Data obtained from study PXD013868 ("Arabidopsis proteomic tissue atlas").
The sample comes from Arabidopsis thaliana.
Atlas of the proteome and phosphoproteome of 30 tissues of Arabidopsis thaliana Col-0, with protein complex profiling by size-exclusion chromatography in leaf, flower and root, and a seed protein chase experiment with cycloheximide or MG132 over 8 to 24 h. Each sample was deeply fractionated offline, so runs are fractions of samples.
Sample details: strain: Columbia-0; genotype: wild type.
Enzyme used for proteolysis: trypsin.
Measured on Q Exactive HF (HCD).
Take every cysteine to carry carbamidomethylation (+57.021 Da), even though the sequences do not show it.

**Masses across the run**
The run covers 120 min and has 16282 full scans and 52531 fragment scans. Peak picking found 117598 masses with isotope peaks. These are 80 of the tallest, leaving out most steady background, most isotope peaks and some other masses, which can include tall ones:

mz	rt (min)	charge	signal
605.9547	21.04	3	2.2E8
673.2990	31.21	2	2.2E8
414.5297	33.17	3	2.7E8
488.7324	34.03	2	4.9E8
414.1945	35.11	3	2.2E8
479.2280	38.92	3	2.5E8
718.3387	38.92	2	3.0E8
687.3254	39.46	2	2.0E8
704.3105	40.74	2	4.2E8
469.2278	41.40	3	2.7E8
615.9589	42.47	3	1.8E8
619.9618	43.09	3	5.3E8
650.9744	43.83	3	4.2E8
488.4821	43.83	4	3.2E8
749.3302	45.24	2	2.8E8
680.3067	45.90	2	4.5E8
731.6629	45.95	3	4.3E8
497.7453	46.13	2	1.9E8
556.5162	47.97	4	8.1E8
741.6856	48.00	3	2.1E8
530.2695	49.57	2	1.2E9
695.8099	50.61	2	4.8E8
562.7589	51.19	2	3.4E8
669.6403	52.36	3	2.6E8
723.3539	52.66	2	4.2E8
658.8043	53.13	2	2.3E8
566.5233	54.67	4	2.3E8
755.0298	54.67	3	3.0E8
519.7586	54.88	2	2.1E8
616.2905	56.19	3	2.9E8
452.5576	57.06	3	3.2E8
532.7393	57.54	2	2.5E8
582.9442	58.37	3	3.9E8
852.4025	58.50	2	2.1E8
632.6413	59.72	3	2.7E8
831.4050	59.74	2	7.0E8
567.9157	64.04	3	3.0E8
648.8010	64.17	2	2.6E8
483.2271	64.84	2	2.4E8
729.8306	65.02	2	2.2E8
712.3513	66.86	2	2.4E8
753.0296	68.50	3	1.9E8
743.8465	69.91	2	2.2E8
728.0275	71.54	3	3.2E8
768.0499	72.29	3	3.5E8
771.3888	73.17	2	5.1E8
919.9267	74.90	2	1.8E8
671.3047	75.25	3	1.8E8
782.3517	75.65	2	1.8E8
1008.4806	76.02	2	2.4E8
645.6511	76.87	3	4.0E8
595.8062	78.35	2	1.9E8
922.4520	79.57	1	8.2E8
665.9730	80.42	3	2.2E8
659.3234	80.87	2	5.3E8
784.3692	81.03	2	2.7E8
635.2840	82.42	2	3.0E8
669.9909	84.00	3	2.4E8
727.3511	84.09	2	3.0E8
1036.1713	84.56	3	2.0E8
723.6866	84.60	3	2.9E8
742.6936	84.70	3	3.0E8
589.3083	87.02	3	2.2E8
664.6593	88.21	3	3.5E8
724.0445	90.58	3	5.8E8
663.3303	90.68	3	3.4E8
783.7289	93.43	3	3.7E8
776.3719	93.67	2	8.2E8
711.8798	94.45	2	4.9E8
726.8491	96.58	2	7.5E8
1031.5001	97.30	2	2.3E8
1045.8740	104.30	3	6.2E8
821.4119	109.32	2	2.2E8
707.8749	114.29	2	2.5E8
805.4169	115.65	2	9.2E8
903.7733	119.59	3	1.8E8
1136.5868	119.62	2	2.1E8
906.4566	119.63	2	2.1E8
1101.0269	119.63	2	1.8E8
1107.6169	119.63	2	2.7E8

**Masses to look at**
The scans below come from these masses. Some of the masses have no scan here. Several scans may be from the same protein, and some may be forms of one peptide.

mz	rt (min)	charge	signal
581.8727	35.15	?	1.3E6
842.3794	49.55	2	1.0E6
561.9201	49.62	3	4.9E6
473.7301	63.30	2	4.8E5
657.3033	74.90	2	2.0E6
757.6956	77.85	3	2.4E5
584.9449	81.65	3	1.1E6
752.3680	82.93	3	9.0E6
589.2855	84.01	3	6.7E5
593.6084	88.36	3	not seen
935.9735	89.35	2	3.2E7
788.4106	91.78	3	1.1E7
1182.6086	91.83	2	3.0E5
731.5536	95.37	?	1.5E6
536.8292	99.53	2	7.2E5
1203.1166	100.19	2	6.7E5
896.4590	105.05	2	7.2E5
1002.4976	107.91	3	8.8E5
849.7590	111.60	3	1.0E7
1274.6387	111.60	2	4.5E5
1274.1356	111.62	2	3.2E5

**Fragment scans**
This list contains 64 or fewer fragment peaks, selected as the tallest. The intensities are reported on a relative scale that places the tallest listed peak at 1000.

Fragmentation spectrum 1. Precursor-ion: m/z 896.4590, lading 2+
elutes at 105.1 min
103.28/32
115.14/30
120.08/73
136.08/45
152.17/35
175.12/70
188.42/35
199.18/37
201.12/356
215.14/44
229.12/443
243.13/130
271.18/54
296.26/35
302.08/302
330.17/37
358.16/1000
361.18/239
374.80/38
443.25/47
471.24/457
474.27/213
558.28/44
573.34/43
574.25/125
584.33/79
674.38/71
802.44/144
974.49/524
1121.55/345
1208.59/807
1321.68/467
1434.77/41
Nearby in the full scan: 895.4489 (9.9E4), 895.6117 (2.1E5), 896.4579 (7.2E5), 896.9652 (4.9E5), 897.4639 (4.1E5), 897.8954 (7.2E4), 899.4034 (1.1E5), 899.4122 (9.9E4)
Best hit: DLEILSFGDQTVIGER
Est. probability: 99%
From: ABC transporter C family member 3 (ABCC3, Q9LK64) (or a close relative)
Labelled peaks:
358.16: b3
1208.59: y11
974.49: y9
1321.68: y12
471.24: b4
229.12: b2
201.12: a2
1121.55: y10
361.18: y3
474.27: y4
802.44: y7
243.13: internal LE
584.33: b5
120.08: imm. F
674.38: y6
175.12: y1
443.25: a4
215.14: internal LE-CO
573.34: y5
1434.77: y13

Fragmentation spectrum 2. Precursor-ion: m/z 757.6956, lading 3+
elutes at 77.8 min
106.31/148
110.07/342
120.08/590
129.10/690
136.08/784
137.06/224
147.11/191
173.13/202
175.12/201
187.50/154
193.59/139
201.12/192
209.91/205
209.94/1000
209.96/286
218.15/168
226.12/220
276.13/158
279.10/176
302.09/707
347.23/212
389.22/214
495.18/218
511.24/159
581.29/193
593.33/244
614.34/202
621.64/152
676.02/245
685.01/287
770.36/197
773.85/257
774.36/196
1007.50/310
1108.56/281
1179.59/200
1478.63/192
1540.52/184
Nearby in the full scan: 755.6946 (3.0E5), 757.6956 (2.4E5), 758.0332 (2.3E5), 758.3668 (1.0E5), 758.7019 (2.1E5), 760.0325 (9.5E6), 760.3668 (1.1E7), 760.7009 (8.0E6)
Best hit: KM(ox)LPQYDEAATDEGIFLDAK
Est. probability: 90%
From: SART-1 family protein DOT2 (DOT2, Q9LFE0)
Labelled peaks:
136.08: imm. Y
129.10: y1-H2O
120.08: imm. F
1007.50: y9
1108.56: y10
593.33: y5
389.22: b3
614.34: b5
1179.59: y11
581.29: y11-H2O++
201.12: y2-NH3
147.11: y1
218.15: y2
511.24: b8++
276.13: b2

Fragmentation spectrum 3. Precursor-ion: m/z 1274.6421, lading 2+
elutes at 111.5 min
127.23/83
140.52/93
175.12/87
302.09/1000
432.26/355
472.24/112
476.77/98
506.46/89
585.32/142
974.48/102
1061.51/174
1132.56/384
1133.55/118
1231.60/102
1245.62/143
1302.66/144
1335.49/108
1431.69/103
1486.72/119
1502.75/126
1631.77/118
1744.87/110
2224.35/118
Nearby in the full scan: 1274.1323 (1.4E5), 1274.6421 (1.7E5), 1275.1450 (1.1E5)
Best hit: DKLDLSMLEAEAVASGLGAEDLGSR at M+1
Est. probability: 99%
From: SART-1 family protein DOT2 (DOT2, Q9LFE0)
Labelled peaks:
1132.56: y12
432.26: y4
1061.51: y11
1302.66: y14
1245.62: b11
585.32: b5
1502.75: y16
1486.72: b14
1631.77: y17
472.24: b4
1744.87: y18
1431.69: y15
974.48: y10
175.12: y1

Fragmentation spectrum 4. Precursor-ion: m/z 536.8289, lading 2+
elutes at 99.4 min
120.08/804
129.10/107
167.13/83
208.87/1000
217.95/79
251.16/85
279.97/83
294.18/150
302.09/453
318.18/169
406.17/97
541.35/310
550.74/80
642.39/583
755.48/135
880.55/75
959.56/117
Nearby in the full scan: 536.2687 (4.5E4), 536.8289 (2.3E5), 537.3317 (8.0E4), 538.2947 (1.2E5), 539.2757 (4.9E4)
Best hit: LGFLTGLVPR
Est. probability: 90%
From: V-type proton ATPase subunit a3 (VHA-a3, Q8W4S4) (or a close relative)
Labelled peaks:
120.08: imm. F
642.39: y6
541.35: y5
318.18: b3
755.48: y7
959.56: y9

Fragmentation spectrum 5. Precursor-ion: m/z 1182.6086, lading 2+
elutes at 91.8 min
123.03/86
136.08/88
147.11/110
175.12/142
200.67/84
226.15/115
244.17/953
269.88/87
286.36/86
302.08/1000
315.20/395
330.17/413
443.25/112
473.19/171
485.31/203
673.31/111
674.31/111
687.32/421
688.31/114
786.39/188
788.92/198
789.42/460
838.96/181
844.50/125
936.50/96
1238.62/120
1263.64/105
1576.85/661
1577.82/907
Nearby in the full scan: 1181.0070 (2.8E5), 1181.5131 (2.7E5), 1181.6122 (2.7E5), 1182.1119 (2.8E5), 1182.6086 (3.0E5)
Best hit: TLDLEDVPQLHDTDSVVGLAPK at M+2
Est. probability: 80%
Lower-ranked matches: TLDLEDVPQ(deam)LHDTDSVVGLAPK at M+1, 10%
From: ABC transporter C family member 3 (ABCC3, Q9LK64)
Labelled peaks, taking the likeliest candidate:
244.17: y2
1576.85: y15
789.42: y15++ M+1
687.32: b6
330.17: b3
315.20: y3
485.31: y5
788.92: y15++
786.39: b7
473.19: internal DLED
1238.62: y12
226.15: y2-H2O
443.25: b4
147.11: y1

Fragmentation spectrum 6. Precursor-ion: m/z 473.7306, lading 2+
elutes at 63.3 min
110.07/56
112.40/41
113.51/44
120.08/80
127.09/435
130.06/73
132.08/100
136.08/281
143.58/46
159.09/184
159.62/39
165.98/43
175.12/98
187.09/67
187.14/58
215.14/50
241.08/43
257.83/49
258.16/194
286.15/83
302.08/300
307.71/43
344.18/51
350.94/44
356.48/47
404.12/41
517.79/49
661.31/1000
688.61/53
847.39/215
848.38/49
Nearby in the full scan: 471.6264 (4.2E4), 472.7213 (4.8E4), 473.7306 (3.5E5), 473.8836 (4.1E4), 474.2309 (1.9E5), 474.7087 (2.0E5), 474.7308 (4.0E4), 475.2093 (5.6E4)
Best hit: VWGENWR
Est. probability: 45%
From: Serine/threonine-protein kinase PBL27 (PBL27, Q1PDV6), if the peptide is right
Labelled peaks:
661.31: y5
847.39: y6
258.16: a2
159.09: imm. W
175.12: y1
286.15: b2
344.18: y2-NH3

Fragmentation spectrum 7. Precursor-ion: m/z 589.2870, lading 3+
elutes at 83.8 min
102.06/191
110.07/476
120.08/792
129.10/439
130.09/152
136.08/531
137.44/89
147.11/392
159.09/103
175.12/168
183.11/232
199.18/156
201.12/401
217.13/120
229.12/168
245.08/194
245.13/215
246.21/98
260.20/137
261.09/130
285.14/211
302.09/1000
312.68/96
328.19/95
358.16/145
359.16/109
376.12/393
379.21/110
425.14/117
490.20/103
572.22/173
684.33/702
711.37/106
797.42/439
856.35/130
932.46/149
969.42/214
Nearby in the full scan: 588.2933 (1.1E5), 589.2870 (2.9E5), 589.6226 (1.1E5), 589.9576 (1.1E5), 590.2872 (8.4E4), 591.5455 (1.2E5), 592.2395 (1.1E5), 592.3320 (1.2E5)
Best hit: FHPTDEEIITCYLK
Est. probability: 90%
From: NAC domain-containing protein 87 (NAC087, Q9FK44)
Labelled peaks:
120.08: imm. F
684.33: y5
136.08: imm. Y
110.07: imm. H
797.42: y6
129.10: y1-H2O
147.11: y1
969.42: b8
285.14: b2
245.08: internal DE
102.06: imm. E
572.22: internal PTDEE
130.09: y1-NH3
260.20: y2
856.35: b7

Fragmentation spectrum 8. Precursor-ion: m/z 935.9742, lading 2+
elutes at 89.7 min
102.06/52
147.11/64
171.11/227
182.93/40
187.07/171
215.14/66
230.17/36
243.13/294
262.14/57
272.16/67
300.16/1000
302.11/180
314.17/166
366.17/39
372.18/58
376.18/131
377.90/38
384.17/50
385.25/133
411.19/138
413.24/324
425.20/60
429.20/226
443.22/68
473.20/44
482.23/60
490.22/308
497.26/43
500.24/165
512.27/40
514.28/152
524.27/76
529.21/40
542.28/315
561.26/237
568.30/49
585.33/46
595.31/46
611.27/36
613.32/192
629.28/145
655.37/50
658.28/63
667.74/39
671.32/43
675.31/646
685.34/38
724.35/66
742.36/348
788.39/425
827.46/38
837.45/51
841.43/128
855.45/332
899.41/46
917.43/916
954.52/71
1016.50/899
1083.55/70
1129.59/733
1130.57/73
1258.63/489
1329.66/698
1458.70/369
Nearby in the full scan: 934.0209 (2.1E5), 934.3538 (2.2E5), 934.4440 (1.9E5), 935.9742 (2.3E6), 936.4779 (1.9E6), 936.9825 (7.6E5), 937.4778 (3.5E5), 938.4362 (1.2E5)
Best hit: LGELEAELVEINANNDK
Est. probability: 99%
From: V-type proton ATPase subunit a3 (VHA-a3, Q8W4S4)
Labelled peaks:
300.16: b3
917.43: y8
1016.50: y9
1129.59: y10
1329.66: y12
675.31: y6
1258.63: y11
788.39: y7
1458.70: y13
742.36: b7
855.45: b8
413.24: b4
542.28: b5
490.22: y4
243.13: internal EL
561.26: y5
171.11: b2
429.20: internal GELE
613.32: b6
187.07: internal GE
314.17: internal LEA
514.28: a5
385.25: a4
376.18: y3
524.27: b5-H2O
954.52: b9
1083.55: b10
443.22: internal ELEA
272.16: a3
724.35: b7-H2O
215.14: internal EL-CO
147.11: y1
658.28: y6-NH3
372.18: internal ELE
262.14: y2
102.06: imm. E
595.31: b6-H2O
473.20: y4-NH3

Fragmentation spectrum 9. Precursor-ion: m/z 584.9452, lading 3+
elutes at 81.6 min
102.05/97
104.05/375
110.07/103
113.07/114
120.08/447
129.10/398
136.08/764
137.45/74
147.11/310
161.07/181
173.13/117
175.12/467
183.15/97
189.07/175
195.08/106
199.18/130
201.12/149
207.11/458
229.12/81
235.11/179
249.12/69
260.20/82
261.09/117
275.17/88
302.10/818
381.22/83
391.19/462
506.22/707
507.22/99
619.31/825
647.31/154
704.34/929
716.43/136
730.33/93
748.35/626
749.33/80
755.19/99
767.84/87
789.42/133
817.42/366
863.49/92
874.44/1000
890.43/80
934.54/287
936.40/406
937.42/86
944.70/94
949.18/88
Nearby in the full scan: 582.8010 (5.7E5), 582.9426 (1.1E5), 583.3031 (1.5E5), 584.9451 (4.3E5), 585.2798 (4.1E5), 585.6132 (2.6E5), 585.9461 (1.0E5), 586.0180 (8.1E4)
Best hit: RVEFDGLGMELDTDR
Est. probability: 99%
From: Uncharacterized protein At5g66000 (At5g66000, Q9FKY2)
Labelled peaks:
874.44: b8
704.34: b6
619.31: y5
506.22: y4
748.35: y6
175.12: y1
391.19: y3
120.08: b2-NH3++
936.40: y8
104.05: imm. M
817.42: b7
161.07: internal GM-CO
189.07: internal GM
647.31: b5
201.12: internal VE-CO
789.42: a7
261.09: internal ME
102.05: imm. E
730.33: y6-H2O
229.12: internal VE
749.33: y13++

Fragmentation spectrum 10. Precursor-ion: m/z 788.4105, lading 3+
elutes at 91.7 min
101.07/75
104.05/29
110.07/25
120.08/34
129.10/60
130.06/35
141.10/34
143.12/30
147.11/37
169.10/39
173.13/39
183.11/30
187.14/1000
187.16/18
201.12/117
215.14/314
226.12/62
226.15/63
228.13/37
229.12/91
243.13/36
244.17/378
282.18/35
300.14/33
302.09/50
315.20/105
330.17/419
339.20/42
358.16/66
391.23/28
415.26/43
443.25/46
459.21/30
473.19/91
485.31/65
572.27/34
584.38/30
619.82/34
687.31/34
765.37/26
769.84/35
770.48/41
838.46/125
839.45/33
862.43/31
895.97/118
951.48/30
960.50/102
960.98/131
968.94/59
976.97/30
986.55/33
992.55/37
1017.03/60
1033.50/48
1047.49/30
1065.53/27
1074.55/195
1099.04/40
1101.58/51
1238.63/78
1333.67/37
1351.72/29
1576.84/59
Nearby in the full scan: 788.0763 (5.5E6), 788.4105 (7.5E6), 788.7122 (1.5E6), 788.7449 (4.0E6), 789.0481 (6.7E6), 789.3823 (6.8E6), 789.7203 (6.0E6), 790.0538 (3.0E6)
Best hit: TLDLEDVPQLHDTDSVVGLAPK at M+1
Est. probability: 99%
From: ABC transporter C family member 3 (ABCC3, Q9LK64)
Labelled peaks:
187.14: a2
330.17: b3
244.17: y2
215.14: b2
1074.55: y20++
838.46: y16++
895.97: y17++
201.12: internal LD-CO
315.20: y3
960.50: y18++
473.19: internal DLED
229.12: internal LD
1238.63: y12
101.07: imm. Q
358.16: internal DLE
485.31: y5
226.15: y2-H2O
226.12: internal PQ
1017.03: y19++
129.10: y1-H2O
1576.84: y15
1101.58: y11
443.25: b4
415.26: a4
339.20: internal PQL
770.48: y8
169.10: internal AP
147.11: y1
243.13: internal LE
282.18: internal LAP
687.31: b6
141.10: internal AP-CO
619.82: y12++
986.55: y10
951.48: y18-H2O++
584.38: y6
1351.72: y13
1065.53: y20-H2O++
110.07: imm. H

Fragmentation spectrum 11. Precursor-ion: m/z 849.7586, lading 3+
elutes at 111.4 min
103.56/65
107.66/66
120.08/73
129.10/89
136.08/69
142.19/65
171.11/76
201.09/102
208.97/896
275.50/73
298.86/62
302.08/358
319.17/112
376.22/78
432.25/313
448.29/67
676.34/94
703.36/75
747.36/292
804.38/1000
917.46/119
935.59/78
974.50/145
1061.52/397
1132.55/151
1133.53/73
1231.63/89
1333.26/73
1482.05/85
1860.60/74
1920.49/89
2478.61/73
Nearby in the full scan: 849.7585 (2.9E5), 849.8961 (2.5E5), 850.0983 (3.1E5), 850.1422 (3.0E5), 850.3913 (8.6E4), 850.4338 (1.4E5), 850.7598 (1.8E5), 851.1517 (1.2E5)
Best hit: DKLDLSMLEAEAVASGLGAEDLGSR
Est. probability: 90%
From: SART-1 family protein DOT2 (DOT2, Q9LFE0)
Labelled peaks:
804.38: y8
1061.52: y11
432.25: y4
747.36: y7
1132.55: y12
974.50: y10
917.46: y9
319.17: y3
201.09: internal EA
676.34: y6
1231.63: y13
171.11: internal AV

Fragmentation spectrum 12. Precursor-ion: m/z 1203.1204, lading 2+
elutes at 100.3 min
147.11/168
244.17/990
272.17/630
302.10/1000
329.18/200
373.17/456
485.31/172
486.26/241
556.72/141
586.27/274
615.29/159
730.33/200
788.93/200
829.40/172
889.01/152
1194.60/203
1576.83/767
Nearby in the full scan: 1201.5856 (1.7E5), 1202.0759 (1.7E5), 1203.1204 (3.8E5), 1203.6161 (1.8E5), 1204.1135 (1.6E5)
Best hit: (carb)-TLDLEDVPQLHDTDSVVGLAPK
Est. probability: 40%
From: ABC transporter C family member 3 (ABCC3, Q9LK64), if the peptide is right
Labelled peaks:
244.17: y2
1576.83: y15
373.17: b3
486.26: b4
1194.60: precursor-NH3++
730.33: b6
788.93: y15++
485.31: y5
829.40: b7
147.11: y1
615.29: b5

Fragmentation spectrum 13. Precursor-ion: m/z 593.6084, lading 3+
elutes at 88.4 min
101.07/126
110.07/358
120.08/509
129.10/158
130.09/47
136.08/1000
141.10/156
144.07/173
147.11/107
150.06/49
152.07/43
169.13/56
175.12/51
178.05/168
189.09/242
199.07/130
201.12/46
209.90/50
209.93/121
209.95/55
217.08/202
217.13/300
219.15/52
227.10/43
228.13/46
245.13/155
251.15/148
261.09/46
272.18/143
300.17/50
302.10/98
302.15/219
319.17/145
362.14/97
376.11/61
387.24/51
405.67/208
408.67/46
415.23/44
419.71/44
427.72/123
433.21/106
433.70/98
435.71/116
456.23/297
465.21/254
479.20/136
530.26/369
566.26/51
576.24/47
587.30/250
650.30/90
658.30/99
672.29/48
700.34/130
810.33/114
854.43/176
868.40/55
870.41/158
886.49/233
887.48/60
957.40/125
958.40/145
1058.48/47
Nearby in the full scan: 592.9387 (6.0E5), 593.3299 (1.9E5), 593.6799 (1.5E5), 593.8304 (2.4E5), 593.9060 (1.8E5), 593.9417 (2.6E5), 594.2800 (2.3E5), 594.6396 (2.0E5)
Best hit: DTYPFGLDPVW(diox)HGSR
Est. probability: 40%
From: V-type proton ATPase subunit a3 (VHA-a3, Q8W4S4), if the peptide is right
Labelled peaks:
136.08: imm. Y
120.08: imm. F
530.26: internal PFGLD
110.07: imm. H
456.23: y4
465.21: internal YPFG
189.09: a2
302.15: y3-NH3
217.08: b2
870.41: y7
245.13: y2-NH3
319.17: y3
199.07: b2-H2O
700.34: y12++
435.71: y7++
433.21: internal FGLD
362.14: b3-H2O
175.12: y1
415.23: internal PFGL

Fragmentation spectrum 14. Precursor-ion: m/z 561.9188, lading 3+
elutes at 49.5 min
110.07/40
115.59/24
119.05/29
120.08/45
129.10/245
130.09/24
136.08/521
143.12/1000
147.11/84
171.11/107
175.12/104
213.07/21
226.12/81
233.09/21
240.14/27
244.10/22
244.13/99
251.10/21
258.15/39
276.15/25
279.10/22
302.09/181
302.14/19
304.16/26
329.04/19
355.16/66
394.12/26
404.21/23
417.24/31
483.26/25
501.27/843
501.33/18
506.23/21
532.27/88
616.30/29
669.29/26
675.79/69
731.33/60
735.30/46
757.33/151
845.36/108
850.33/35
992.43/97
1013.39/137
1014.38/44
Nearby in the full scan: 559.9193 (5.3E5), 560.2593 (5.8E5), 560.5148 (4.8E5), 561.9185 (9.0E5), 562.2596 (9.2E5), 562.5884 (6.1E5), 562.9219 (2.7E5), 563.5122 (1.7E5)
Best hit: GIYDDKFNDDPGAEK
Est. probability: 99%
From: SART-1 family protein DOT2 (DOT2, Q9LFE0)
Labelled peaks:
143.12: a2
501.27: y5
136.08: imm. Y
129.10: y1-H2O
757.33: y13++
845.36: y8
171.11: b2
244.13: internal DK
992.43: y9
147.11: y1
226.12: internal PGA
675.79: y12++
355.16: internal PGAE
120.08: imm. F
258.15: y2-H2O
616.30: y6
669.29: b12++
394.12: internal YDD
276.15: y2
483.26: y5-H2O
130.09: y1-NH3
404.21: y4
279.10: internal YD
251.10: internal YD-CO

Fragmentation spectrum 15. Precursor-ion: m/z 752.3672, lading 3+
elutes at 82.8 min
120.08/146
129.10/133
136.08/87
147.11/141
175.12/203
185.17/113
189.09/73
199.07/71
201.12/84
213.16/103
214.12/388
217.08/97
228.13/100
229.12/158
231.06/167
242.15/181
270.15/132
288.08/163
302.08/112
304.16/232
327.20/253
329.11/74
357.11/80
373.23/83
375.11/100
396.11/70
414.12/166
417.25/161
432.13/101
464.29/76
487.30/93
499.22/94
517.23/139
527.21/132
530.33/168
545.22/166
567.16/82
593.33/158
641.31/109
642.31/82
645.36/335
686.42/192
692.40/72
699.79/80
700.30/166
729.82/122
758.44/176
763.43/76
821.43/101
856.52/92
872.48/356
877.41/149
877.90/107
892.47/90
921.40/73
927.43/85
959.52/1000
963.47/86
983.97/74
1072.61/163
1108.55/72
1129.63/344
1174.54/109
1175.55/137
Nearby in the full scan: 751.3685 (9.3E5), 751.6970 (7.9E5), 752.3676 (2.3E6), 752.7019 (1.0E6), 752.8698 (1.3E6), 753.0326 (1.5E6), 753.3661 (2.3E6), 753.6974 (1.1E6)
Against scan 2, the neutral mass is about 15.99 Da lighter. The peaks in common include scan 2's y1, y5 and y10. Moved by the same mass: scan 2's b3 to 373.23.
Best hit: KMLPQYDEAATDEGIFLDAK
Est. probability: 90%
From: SART-1 family protein DOT2 (DOT2, Q9LFE0)
Labelled peaks:
593.33: y5
120.08: imm. F
147.11: y1
129.10: y1-H2O
892.47: y8
136.08: imm. Y
201.12: y2-NH3
373.23: b3
763.43: y7
1108.55: y10

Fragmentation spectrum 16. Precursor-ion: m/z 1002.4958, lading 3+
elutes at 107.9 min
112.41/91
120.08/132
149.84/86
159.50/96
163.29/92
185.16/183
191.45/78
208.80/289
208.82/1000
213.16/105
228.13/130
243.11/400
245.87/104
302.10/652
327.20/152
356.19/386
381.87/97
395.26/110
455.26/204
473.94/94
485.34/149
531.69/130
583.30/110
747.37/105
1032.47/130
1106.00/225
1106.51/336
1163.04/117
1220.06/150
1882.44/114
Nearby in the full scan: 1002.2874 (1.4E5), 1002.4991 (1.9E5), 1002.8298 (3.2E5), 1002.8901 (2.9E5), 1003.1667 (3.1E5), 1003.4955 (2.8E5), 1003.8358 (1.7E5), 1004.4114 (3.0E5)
Best hit: VLNQLNLFSEDDVDSAAEALNDM(ox)PIKK
Est. probability: 60%
From: Vesicle-fusing ATPase (NSF, Q9M0Y8), if the peptide is right
Labelled peaks:
356.19: internal LNQ
1106.51: y20++ M+1
1106.00: y20++
455.26: b4
185.16: a2
327.20: b3
485.34: y4
120.08: imm. F
1032.47: y19++
213.16: b2

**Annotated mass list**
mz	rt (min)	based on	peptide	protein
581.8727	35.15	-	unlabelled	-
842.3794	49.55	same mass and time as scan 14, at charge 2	GIYDDKFNDDPGAEK	DOT2
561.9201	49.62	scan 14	GIYDDKFNDDPGAEK	DOT2
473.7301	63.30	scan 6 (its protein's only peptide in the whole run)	VWGENWR (only a guess)	PBL27, if the peptide is right (rests on one peptide)
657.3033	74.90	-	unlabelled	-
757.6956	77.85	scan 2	KM(ox)LPQYDEAATDEGIFLDAK	DOT2
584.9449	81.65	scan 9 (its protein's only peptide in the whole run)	RVEFDGLGMELDTDR	Uncharacterized protein At5g66000 (Q9FKY2) (rests on one peptide)
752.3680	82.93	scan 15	KMLPQYDEAATDEGIFLDAK	DOT2
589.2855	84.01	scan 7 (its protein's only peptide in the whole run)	FHPTDEEIITCYLK	NAC087 (rests on one peptide)
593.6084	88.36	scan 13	DTYPFGLDPVW(diox)HGSR (only a guess)	VHA-a3, if the peptide is right
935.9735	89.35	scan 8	LGELEAELVEINANNDK	VHA-a3
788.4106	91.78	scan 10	TLDLEDVPQLHDTDSVVGLAPK at M+1	ABCC3
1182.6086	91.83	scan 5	TLDLEDVPQLHDTDSVVGLAPK at M+2 (uncertain)	ABCC3
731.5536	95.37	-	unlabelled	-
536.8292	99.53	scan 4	LGFLTGLVPR	VHA-a3 (or a close relative)
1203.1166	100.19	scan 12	(carb)-TLDLEDVPQLHDTDSVVGLAPK (only a guess)	ABCC3, if the peptide is right
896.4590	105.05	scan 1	DLEILSFGDQTVIGER	ABCC3 (or a close relative)
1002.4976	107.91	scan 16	VLNQLNLFSEDDVDSAAEALNDM(ox)PIKK (uncertain)	NSF, if the peptide is right
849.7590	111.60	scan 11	DKLDLSMLEAEAVASGLGAEDLGSR	DOT2
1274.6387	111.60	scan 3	DKLDLSMLEAEAVASGLGAEDLGSR at M+1	DOT2
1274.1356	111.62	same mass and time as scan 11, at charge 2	DKLDLSMLEAEAVASGLGAEDLGSR	DOT2

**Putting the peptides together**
- Scans 1, 5 and 10: 2 peptides of ABC transporter C family member 3 (ABCC3, Q9LK64). These scans cover residues 271-292 and 746-761 of its 1514 residues. 1 of the peptides could also come from a close relative. Scan 12 may belong here too.
- Scans 2, 3, 11, 14 and 15: 3 peptides of SART-1 family protein DOT2 (DOT2, Q9LFE0). These scans cover residues 310-344 and 405-429 of its 820 residues.
- Scans 4 and 8: 2 peptides of V-type proton ATPase subunit a3 (VHA-a3, Q8W4S4). These scans cover residues 110-126 and 191-200 of its 821 residues. 1 of the peptides could also come from a close relative. Scan 13 may belong here too.